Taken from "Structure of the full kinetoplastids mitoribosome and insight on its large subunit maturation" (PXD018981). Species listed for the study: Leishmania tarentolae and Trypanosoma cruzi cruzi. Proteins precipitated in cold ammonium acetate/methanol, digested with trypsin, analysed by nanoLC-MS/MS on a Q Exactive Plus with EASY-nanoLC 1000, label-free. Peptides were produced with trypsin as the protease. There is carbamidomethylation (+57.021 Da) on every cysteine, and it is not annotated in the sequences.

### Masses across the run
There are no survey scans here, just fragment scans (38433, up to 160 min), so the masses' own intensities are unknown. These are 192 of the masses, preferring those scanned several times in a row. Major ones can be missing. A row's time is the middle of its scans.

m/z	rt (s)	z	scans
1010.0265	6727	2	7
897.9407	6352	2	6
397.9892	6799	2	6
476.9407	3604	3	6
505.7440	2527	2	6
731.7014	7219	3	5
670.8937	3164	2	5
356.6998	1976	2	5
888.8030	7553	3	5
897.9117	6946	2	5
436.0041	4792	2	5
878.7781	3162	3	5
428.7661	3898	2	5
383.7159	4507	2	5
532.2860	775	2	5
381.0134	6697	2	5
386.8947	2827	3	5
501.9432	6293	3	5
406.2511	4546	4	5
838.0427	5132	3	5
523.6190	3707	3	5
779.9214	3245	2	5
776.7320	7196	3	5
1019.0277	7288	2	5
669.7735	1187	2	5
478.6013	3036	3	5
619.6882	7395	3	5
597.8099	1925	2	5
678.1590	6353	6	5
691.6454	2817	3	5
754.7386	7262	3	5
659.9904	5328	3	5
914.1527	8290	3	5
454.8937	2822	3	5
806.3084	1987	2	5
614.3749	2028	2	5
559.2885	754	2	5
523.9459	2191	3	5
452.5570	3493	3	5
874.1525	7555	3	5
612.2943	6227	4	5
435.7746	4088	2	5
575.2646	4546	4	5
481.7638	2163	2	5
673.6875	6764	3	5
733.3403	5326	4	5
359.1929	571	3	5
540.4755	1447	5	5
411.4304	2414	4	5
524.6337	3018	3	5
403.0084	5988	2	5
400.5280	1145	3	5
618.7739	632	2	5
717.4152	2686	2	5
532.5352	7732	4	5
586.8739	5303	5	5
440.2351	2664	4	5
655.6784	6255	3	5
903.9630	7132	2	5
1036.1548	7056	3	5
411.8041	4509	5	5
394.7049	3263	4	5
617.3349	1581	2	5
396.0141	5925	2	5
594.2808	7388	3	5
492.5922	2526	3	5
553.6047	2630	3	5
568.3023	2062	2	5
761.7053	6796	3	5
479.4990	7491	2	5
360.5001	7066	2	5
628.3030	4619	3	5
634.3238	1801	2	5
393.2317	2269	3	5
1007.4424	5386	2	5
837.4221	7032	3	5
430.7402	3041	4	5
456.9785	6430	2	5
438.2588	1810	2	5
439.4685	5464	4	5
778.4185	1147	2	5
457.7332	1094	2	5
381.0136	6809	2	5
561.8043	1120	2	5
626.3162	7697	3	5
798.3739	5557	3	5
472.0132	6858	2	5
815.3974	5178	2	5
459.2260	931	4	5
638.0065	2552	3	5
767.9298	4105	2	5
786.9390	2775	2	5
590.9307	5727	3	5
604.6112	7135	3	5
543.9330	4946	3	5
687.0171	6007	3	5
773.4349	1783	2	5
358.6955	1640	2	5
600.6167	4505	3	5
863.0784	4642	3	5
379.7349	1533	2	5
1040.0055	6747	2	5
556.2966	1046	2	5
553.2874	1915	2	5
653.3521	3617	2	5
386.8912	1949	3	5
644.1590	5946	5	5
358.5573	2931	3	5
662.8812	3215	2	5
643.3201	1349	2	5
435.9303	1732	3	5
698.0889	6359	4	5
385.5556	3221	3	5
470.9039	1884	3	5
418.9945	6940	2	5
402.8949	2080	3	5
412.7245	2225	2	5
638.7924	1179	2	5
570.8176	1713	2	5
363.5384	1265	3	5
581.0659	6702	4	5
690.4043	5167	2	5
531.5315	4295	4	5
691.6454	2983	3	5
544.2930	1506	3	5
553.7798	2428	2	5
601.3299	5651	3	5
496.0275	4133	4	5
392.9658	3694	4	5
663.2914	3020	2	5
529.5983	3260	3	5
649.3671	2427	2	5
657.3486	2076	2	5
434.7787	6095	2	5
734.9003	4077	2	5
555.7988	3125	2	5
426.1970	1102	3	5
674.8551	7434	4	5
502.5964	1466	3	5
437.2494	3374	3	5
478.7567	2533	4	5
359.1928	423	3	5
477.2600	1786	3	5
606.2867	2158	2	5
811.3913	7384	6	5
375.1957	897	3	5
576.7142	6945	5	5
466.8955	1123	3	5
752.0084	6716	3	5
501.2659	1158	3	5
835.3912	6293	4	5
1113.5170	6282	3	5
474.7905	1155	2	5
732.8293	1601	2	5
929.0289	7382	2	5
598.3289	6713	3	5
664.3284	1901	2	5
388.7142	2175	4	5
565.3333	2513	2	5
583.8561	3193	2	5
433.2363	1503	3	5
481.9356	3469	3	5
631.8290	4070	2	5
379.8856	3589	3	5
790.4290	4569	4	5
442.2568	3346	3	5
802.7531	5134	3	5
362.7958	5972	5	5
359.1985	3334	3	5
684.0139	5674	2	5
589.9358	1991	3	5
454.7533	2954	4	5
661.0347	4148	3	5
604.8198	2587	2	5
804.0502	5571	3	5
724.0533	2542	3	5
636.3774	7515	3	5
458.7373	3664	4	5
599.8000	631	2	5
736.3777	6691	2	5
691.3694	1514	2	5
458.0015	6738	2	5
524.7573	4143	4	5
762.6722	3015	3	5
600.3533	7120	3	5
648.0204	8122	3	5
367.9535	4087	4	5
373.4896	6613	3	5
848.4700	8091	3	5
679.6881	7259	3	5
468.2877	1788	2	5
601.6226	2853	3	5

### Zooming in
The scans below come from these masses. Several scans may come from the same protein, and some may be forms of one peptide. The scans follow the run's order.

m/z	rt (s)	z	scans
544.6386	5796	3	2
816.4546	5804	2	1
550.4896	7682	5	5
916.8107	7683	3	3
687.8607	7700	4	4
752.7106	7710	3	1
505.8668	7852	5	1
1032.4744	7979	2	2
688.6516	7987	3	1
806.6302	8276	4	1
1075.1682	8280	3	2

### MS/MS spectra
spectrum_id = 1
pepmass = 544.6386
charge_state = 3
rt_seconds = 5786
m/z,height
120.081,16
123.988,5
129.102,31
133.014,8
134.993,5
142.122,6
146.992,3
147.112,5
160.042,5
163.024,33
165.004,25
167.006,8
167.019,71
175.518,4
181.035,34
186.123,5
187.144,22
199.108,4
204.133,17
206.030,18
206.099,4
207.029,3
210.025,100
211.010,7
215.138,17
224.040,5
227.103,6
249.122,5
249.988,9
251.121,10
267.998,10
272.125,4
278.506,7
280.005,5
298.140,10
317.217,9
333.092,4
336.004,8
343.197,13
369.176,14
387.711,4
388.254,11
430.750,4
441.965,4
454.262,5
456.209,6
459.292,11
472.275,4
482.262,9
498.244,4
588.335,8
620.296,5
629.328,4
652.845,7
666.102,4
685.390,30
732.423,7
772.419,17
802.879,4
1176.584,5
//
Explained peaks: y1+ = 147.112, y2+ = 204.133, y3+ = 317.217, y4+ = 388.254, y5+ = 459.292, y6+ = 588.335, y7+ = 685.390, y7++ = 343.197, y8+ = 772.419, y11+ = 1176.584, y12++ = 652.845, b2+ = 215.138, b6+ = 732.423, b7++ = 430.750, y1-H2O+ = 129.102, y2-H2O+ = 186.123, a2+ = 187.144, EAA internal = 272.125, PEA internal = 298.140, PEAA internal = 369.176, TIKE internal = 472.275, PEAAI internal = 482.262, F immonium = 120.081
Rank 1: ITIKEFQSPEAAIGK
Estimated confidence: 99%
Source protein: Uncharacterized protein (ECC02_004567, A0A7J6Y765, Trypanosoma cruzi)

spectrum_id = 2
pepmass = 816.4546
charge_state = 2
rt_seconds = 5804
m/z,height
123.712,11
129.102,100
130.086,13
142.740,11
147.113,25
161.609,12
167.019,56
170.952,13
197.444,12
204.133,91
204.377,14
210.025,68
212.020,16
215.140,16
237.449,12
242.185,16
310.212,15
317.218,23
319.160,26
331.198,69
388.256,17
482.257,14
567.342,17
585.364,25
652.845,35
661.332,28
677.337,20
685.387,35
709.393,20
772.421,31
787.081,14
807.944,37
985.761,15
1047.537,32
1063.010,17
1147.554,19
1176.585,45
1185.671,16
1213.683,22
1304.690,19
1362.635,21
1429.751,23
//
Same neutral mass as scan 1, in a different charge state and at about the same time. Recurring here: scan 1's y1+, y2+, y3+, y4+, y7+, y8+, y11+ and y12++.
Explained peaks: y1+ = 147.113, y2+ = 204.133, y3+ = 317.218, y4+ = 388.256, y7+ = 685.387, y8+ = 772.421, y10+ = 1047.537, y11+ = 1176.585, y12+ = 1304.690, y12++ = 652.845, y13++ = 709.393, b2+ = 215.140, b5+ = 585.364, y1-H2O+ = 129.102, y1-NH3+ = 130.086, b3-H2O+ = 310.212, b5-H2O+ = 567.342, parent-NH3++ = 807.944, IK internal = 242.185, PEAAI internal = 482.257
Rank 1: ITIKEFQSPEAAIGK
Estimated confidence: 99%
Source protein: Uncharacterized protein (ECC02_004567, A0A7J6Y765, Trypanosoma cruzi)

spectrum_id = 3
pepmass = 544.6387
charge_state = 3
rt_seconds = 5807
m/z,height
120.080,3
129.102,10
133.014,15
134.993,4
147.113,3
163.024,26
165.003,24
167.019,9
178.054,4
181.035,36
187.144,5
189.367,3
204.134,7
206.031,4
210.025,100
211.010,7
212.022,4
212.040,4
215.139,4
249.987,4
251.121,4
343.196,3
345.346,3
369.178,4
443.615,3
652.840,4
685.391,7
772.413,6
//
The same precursor as scan 1 and at about the same time. Recurring here: scan 1's b2+, y1+, y2+, y7+, y7++, y8+ and y12++.
Explained peaks: y1+ = 147.113, y2+ = 204.134, y7+ = 685.391, y7++ = 343.196, y8+ = 772.413, y12++ = 652.840, b2+ = 215.139, y1-H2O+ = 129.102, a2+ = 187.144, F immonium = 120.080
Rank 1: ITIKEFQSPEAAIGK
Estimated confidence: 90%
Source protein: Uncharacterized protein (ECC02_004567, A0A7J6Y765, Trypanosoma cruzi)

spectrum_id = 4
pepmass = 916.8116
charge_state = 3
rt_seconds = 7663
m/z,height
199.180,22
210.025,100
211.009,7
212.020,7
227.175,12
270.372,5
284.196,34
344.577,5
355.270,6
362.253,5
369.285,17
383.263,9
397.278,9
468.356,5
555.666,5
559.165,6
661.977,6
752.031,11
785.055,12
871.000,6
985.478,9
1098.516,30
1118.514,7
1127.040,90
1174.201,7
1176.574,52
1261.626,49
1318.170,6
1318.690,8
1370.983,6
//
Explained peaks: y16++ = 985.478, y19++ = 1127.040, y20++ = 1176.574, y22++ = 1261.626, y23++ = 1318.170, b2+ = 227.175, b3+ = 284.196, b4+ = 397.278, a2+ = 199.180, a4+ = 369.285, LGLV internal = 383.263
Rank 1: ILGLVGPELEALREEEKQEESSHR
Estimated confidence: 90%
Source protein: Uncharacterized protein (ECC02_004567, A0A7J6Y765, Trypanosoma cruzi)

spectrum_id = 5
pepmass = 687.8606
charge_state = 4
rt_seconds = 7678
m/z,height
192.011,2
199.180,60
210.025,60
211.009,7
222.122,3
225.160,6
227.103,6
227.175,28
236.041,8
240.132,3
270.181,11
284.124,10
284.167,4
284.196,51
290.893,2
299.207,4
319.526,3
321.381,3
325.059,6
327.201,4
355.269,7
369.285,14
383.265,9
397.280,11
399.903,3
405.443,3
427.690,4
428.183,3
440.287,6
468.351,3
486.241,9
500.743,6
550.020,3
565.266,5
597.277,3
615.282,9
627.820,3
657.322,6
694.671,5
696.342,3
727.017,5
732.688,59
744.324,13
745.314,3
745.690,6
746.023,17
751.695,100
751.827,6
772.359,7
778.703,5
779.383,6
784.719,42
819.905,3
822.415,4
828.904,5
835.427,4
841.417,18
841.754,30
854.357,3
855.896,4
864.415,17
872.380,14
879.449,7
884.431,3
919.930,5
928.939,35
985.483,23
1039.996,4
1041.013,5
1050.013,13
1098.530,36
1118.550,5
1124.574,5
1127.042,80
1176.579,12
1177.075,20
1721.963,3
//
Same neutral mass as scan 4, in a different charge state and at about the same time. Shared peaks include that scan's b2+, b3+, b4+, y16++, y19++ and y20++.
Explained peaks: y4+ = 486.241, y5+ = 615.282, y6+ = 744.324, y7+ = 872.380, y8++ = 500.743, y9++ = 565.266, y12++ = 772.359, y13++ = 828.904, y14++ = 864.415, y15++ = 928.939, y16++ = 985.483, y16+++ = 657.322, y17++ = 1050.013, y18++ = 1098.530, y18+++ = 732.688, y19++ = 1127.042, y19+++ = 751.695, y20++ = 1176.579, y20+++ = 784.719, y21+++ = 822.415, y22+++ = 841.417, b2+ = 227.175, b3+ = 284.196, b4+ = 397.280, y5-H2O+ = 597.277, y7-H2O++ = 427.690, y7-NH3++ = 428.183, y13-H2O++ = 819.905, y14-NH3++ = 855.896, y15-H2O++ = 919.930, a2+ = 199.180, a4+ = 369.285, PE internal = 227.103, GLV internal = 270.181, GPE internal = 284.124, GLVG internal = 327.201, LGLV internal = 383.265, y22+++ M+1 = 841.754, y20++ M+1 = 1177.075
Rank 1: ILGLVGPELEALREEEKQEESSHR
Estimated confidence: 99%
Source protein: Uncharacterized protein (ECC02_004567, A0A7J6Y765, Trypanosoma cruzi)

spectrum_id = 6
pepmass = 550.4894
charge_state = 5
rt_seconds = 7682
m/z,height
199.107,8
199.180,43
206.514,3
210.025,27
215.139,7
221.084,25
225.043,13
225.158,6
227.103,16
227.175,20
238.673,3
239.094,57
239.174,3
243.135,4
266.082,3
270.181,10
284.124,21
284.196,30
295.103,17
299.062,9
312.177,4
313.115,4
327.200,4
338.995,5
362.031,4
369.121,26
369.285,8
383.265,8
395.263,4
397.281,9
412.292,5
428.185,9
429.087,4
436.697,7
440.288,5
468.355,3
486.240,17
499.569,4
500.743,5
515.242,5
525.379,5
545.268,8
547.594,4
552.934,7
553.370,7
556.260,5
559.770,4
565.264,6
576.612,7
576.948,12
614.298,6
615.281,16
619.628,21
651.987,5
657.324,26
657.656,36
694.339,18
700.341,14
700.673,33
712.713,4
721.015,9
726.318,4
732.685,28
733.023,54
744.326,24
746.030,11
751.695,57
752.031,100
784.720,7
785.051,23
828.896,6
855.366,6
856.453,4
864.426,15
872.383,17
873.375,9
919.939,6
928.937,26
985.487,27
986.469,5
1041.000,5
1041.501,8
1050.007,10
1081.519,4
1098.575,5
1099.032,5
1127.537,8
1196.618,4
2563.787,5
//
The same neutral mass as scan 4, in a different charge state and at about the same time. Shared peaks include that scan's b2+, b3+, b4+ and y16++.
Explained peaks: y2+ = 312.177, y4+ = 486.240, y5+ = 615.281, y6+ = 744.326, y7+ = 872.383, y7++ = 436.697, y8++ = 500.743, y9++ = 565.264, y12+++ = 515.242, y13++ = 828.896, y13+++ = 552.934, y14++ = 864.426, y14+++ = 576.612, y15++ = 928.937, y15+++ = 619.628, y16++ = 985.487, y16+++ = 657.324, y17++ = 1050.007, y17+++ = 700.341, y18+++ = 732.685, y19+++ = 751.695, y20+++ = 784.720, b2+ = 227.175, b3+ = 284.196, b4+ = 397.281, b6+ = 553.370, y6-H2O+ = 726.318, y7-NH3+ = 855.366, y7-NH3++ = 428.185, y9-H2O++ = 556.260, y15-H2O++ = 919.939, y17-H2O++ = 1041.000, y17-NH3++ = 1041.501, a2+ = 199.180, a4+ = 369.285, a6+ = 525.379, PE-CO internal = 199.107, EL-CO internal = 215.139, PE internal = 227.103, EL internal = 243.135, GLV internal = 270.181, GPE internal = 284.124, GLVG internal = 327.200, LGLV internal = 383.265, y14+++ M+1 = 576.948, y16+++ M+1 = 657.656, y17+++ M+1 = 700.673, y18+++ M+1 = 733.023, y19+++ M+1 = 752.031
Rank 1: ILGLVGPELEALREEEKQEESSHR
Estimated confidence: 99%
Source protein: Uncharacterized protein (ECC02_004567, A0A7J6Y765, Trypanosoma cruzi)

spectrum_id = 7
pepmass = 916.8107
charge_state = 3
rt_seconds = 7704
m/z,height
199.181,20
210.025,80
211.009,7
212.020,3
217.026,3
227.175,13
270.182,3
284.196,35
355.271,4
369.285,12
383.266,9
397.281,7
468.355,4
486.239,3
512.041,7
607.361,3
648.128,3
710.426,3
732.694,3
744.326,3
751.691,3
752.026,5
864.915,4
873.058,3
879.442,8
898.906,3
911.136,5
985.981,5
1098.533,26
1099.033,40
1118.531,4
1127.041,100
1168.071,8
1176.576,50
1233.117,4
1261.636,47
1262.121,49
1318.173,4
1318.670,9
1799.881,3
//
The same neutral mass as scan 6, in a different charge state and at about the same time. Recurring here: that scan's b2+, b3+, b4+, y4+ and y6+.
Explained peaks: y4+ = 486.239, y6+ = 744.326, y18++ = 1098.533, y19++ = 1127.041, y20++ = 1176.576, y21++ = 1233.117, y22++ = 1261.636, y23++ = 1318.173, b2+ = 227.175, b3+ = 284.196, b4+ = 397.281, y19-NH3++ = 1118.531, y20-NH3++ = 1168.071, a2+ = 199.181, a4+ = 369.285, parent-NH3+++ = 911.136, GLV internal = 270.182, LGLV internal = 383.266, y18++ M+1 = 1099.033, y23++ M+1 = 1318.670
Rank 1: ILGLVGPELEALREEEKQEESSHR
Estimated confidence: 90%
Source protein: Uncharacterized protein (ECC02_004567, A0A7J6Y765, Trypanosoma cruzi)

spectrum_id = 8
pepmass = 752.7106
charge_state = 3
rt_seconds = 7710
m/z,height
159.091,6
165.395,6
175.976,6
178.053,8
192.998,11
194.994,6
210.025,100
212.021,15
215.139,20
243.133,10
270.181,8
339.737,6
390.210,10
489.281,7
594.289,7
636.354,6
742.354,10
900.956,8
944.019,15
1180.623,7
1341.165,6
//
Explained peaks: y3+ = 390.210, y4+ = 489.281, y5+ = 636.354, b2+ = 243.133, b5+ = 594.289, b13++ = 742.354, a2+ = 215.139, W immonium = 159.091
Rank 1: ELVDHSFRDVVDAHFVGWK
Estimated confidence: 90%
Source protein: Uncharacterized protein (ECC02_004567, A0A7J6Y765, Trypanosoma cruzi)

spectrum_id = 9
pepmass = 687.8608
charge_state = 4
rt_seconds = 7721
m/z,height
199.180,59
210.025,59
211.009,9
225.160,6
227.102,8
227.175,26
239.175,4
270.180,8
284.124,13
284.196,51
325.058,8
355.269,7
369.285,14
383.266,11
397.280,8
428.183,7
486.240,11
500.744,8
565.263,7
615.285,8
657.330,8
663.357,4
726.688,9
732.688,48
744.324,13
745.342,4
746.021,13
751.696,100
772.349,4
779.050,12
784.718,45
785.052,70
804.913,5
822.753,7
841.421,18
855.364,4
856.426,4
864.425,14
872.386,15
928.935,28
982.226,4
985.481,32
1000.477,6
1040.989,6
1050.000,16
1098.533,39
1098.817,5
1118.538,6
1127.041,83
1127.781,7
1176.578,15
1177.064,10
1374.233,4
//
The same precursor as scan 5. The peaks in common include that scan's y17++, y18++, y18+++, y19++, y19+++, y20++, y20+++ and y22+++.
Explained peaks: y4+ = 486.240, y5+ = 615.285, y6+ = 744.324, y7+ = 872.386, y8+ = 1000.477, y8++ = 500.744, y9++ = 565.263, y12++ = 772.349, y14++ = 864.425, y15++ = 928.935, y16++ = 985.481, y16+++ = 657.330, y17++ = 1050.000, y18++ = 1098.533, y18+++ = 732.688, y19++ = 1127.041, y19+++ = 751.696, y20++ = 1176.578, y20+++ = 784.718, y22+++ = 841.421, b2+ = 227.175, b3+ = 284.196, b4+ = 397.280, y7-NH3+ = 855.364, y7-NH3++ = 428.183, y17-H2O++ = 1040.989, y19-NH3++ = 1118.538, a2+ = 199.180, a4+ = 369.285, PE internal = 227.102, GLV internal = 270.180, GPE internal = 284.124, LGLV internal = 383.266, y20+++ M+1 = 785.052
Rank 1: ILGLVGPELEALREEEKQEESSHR
Estimated confidence: 99%
Source protein: Uncharacterized protein (ECC02_004567, A0A7J6Y765, Trypanosoma cruzi)

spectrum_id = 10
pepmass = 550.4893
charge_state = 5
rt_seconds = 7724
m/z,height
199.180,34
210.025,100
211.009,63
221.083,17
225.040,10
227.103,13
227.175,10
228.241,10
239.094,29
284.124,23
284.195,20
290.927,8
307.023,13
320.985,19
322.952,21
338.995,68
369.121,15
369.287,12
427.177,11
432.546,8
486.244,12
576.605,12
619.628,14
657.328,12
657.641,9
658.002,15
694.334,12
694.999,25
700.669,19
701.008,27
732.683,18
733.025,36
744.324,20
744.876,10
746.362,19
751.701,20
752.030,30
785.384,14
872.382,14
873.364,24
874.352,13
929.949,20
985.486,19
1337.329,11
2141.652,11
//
Same neutral mass as scan 7, in a different charge state and at about the same time. Shared peaks include scan 7's b2+, b3+, y4+ and y6+.
Explained peaks: y4+ = 486.244, y6+ = 744.324, y7+ = 872.382, y14+++ = 576.605, y15+++ = 619.628, y16++ = 985.486, y16+++ = 657.328, y18+++ = 732.683, y19+++ = 751.701, b2+ = 227.175, b3+ = 284.195, a2+ = 199.180, GPE internal = 284.124, y19+++ M+1 = 752.030
Rank 1: ILGLVGPELEALREEEKQEESSHR
Estimated confidence: 90%
Source protein: Uncharacterized protein (ECC02_004567, A0A7J6Y765, Trypanosoma cruzi)

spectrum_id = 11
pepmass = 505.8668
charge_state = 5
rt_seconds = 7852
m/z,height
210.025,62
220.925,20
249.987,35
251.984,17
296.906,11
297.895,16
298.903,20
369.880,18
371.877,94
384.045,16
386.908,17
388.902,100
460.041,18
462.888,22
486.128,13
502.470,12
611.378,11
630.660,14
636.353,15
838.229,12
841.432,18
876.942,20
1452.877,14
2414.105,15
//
Explained peaks: y5+ = 636.353, b5+ = 611.378, b14++ = 841.432, b15++ = 876.942, b16+++ = 630.660, parent-NH3^5 = 502.470
Rank 1: IRELVDHSFRDVVDAHFVGWK
Estimated confidence: 60%
Competing matches: anything else - 40%
Source protein: Uncharacterized protein (ECC02_004567, A0A7J6Y765, Trypanosoma cruzi), if the peptide is right

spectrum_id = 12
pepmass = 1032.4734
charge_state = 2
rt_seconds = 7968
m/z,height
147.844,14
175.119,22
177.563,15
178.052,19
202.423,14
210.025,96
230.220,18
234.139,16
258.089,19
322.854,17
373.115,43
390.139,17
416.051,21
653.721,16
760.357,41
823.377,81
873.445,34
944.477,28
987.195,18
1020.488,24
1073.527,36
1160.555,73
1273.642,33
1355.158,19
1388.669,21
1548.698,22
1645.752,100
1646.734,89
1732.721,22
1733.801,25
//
Explained peaks: y1+ = 175.119, y6+ = 760.357, y7+ = 873.445, y8+ = 944.477, y9+ = 1073.527, y10+ = 1160.555, y11+ = 1273.642, y12+ = 1388.669, y13+ = 1548.698, y14+ = 1645.752, y14++ = 823.377, PC internal = 258.089, PCD internal = 373.115
Rank 1: MSLSPCDLSEALEQAQER
Estimated confidence: 99%
Source protein: Uncharacterized protein (ECC02_004567, A0A7J6Y765, Trypanosoma cruzi)

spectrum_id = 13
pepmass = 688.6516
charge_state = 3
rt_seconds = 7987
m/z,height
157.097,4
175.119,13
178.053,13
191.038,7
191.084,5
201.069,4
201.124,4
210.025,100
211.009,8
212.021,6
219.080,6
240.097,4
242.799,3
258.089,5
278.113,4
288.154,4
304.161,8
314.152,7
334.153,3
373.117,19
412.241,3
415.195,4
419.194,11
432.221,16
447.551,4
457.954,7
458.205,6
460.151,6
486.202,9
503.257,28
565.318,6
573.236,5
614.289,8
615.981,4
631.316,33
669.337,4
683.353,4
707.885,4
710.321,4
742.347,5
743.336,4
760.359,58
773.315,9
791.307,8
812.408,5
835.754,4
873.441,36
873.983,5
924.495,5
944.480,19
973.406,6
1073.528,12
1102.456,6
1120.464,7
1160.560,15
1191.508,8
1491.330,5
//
The same neutral mass as scan 12, at another charge and at about the same time. The peaks in common include scan 12's y1+, y6+, y7+, y8+, y9+ and y10+.
Explained peaks: y1+ = 175.119, y2+ = 304.161, y3+ = 432.221, y4+ = 503.257, y5+ = 631.316, y6+ = 760.359, y7+ = 873.441, y8+ = 944.480, y9+ = 1073.528, y10+ = 1160.560, b2+ = 219.080, b4+ = 419.194, b7+ = 791.307, b10+ = 1120.464, b11+ = 1191.508, y3-NH3+ = 415.195, y5-NH3+ = 614.289, y6-H2O+ = 742.347, y6-NH3+ = 743.336, b2-H2O+ = 201.069, b3-H2O+ = 314.152, b9-H2O+ = 973.406, b10-H2O+ = 1102.456, a2+ = 191.084, SL internal = 201.124, PC internal = 258.089, SLS internal = 288.154, PCD internal = 373.117, LSPC internal = 458.205, SPCD internal = 460.151, PCDL internal = 486.202, PCDLS internal = 573.236
Rank 1: MSLSPCDLSEALEQAQER
Estimated confidence: 99%
Source protein: Uncharacterized protein (ECC02_004567, A0A7J6Y765, Trypanosoma cruzi)

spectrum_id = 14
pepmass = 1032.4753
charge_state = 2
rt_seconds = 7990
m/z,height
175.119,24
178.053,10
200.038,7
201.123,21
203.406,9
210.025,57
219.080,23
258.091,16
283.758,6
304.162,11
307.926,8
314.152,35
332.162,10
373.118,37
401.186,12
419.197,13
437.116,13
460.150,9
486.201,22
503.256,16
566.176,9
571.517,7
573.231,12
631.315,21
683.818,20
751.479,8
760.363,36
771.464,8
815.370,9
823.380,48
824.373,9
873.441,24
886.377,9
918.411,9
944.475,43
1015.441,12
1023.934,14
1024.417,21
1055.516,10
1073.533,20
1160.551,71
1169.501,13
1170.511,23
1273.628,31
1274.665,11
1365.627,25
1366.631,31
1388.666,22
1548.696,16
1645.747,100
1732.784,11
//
Same neutral mass as scan 13, in a different charge state and at about the same time. The peaks in common include scan 13's y2+, y4+, y5+, y6+, y7+, y8+, y9+ and y10+.
Explained peaks: y1+ = 175.119, y2+ = 304.162, y4+ = 503.256, y5+ = 631.315, y6+ = 760.363, y7+ = 873.441, y8+ = 944.475, y9+ = 1073.533, y10+ = 1160.551, y11+ = 1273.628, y12+ = 1388.666, y13+ = 1548.696, y14+ = 1645.747, y14++ = 823.380, y15+ = 1732.784, b2+ = 219.080, b3+ = 332.162, b4+ = 419.197, y9-H2O+ = 1055.516, b3-H2O+ = 314.152, b4-H2O+ = 401.186, b8-H2O+ = 886.377, SL internal = 201.123, PC internal = 258.091, PCD internal = 373.118, SPCD internal = 460.150, PCDL internal = 486.201, PCDLS internal = 573.231
Rank 1: MSLSPCDLSEALEQAQER
Estimated confidence: 99%
Source protein: Uncharacterized protein (ECC02_004567, A0A7J6Y765, Trypanosoma cruzi)

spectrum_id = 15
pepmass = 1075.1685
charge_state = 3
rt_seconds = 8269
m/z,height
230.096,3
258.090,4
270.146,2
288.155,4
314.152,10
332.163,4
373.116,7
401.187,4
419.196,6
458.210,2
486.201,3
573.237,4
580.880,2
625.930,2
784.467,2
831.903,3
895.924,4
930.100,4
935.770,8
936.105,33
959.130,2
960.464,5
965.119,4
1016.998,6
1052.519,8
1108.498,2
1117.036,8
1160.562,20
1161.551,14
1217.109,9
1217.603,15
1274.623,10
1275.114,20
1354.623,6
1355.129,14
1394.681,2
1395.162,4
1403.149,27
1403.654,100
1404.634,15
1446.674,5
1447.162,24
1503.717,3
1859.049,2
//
Compared with scan 14, the neutral mass is about 1159.55 Da heavier. The peaks in common include scan 14's b3+ and b4+. Shifted by that mass, divided by the ion's charge: that scan's y14++ to 1403.149 (y24++ here).
Explained peaks: y14++ = 831.903, y15++ = 895.924, y16++ = 960.464, y17++ = 1016.998, y18++ = 1052.519, y19++ = 1117.036, y20++ = 1160.562, y21++ = 1217.109, y22++ = 1274.623, y23++ = 1354.623, y24++ = 1403.149, y25++ = 1446.674, b3+ = 332.163, b4+ = 419.196, y10-NH3+ = 1161.551, b3-H2O+ = 314.152, b4-H2O+ = 401.187, SLS-H2O internal = 270.146, SLS internal = 288.155, PCD internal = 373.116, LSPC internal = 458.210, PCDL internal = 486.201, PCDLS internal = 573.237, y21++ M+1 = 1217.603, y22++ M+1 = 1275.114, y23++ M+1 = 1355.129
Rank 1: MSLSPCDLSEALEQAQEREMNLVQMGTR
Estimated confidence: 90%
Source protein: Uncharacterized protein (ECC02_004567, A0A7J6Y765, Trypanosoma cruzi)

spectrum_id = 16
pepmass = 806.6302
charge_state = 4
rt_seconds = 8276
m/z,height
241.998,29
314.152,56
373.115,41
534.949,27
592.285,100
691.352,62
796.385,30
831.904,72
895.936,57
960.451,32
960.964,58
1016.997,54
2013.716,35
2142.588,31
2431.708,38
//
The same neutral mass as scan 15, in a different charge state and at about the same time. Shared peaks include that scan's y14++, y15++, y16++ and y17++.
Explained peaks: y5+ = 592.285, y6+ = 691.352, y13++ = 796.385, y14++ = 831.904, y15++ = 895.936, y16++ = 960.451, y17++ = 1016.997, b3-H2O+ = 314.152, PCD internal = 373.115
Rank 1: MSLSPCDLSEALEQAQEREMNLVQMGTR
Estimated confidence: 90%
Source protein: Uncharacterized protein (ECC02_004567, A0A7J6Y765, Trypanosoma cruzi)

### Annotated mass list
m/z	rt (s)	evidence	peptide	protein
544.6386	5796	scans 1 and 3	ITIKEFQSPEAAIGK	Uncharacterized protein (A0A7J6Y765)
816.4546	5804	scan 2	ITIKEFQSPEAAIGK	Uncharacterized protein (A0A7J6Y765)
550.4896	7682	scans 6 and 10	ILGLVGPELEALREEEKQEESSHR	Uncharacterized protein (A0A7J6Y765)
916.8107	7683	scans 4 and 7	ILGLVGPELEALREEEKQEESSHR	Uncharacterized protein (A0A7J6Y765)
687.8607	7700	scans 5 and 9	ILGLVGPELEALREEEKQEESSHR	Uncharacterized protein (A0A7J6Y765)
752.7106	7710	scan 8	ELVDHSFRDVVDAHFVGWK	Uncharacterized protein (A0A7J6Y765)
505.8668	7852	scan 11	IRELVDHSFRDVVDAHFVGWK (uncertain)	Uncharacterized protein (A0A7J6Y765), if the peptide is right
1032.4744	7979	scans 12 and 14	MSLSPCDLSEALEQAQER	Uncharacterized protein (A0A7J6Y765)
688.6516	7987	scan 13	MSLSPCDLSEALEQAQER	Uncharacterized protein (A0A7J6Y765)
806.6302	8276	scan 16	MSLSPCDLSEALEQAQEREMNLVQMGTR	Uncharacterized protein (A0A7J6Y765)
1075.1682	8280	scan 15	MSLSPCDLSEALEQAQEREMNLVQMGTR	Uncharacterized protein (A0A7J6Y765)

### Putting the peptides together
- Scans 1, 2, 3, 4, 5, 6, 7, 8, 9, 10, 12, 13, 14, 15 and 16: 5 peptides of Uncharacterized protein (ECC02_004567, A0A7J6Y765, Trypanosoma cruzi). These scans cover residues 147-174, 189-212, 224-242 and 258-272 of its 376 residues. Scan 11 may belong here too.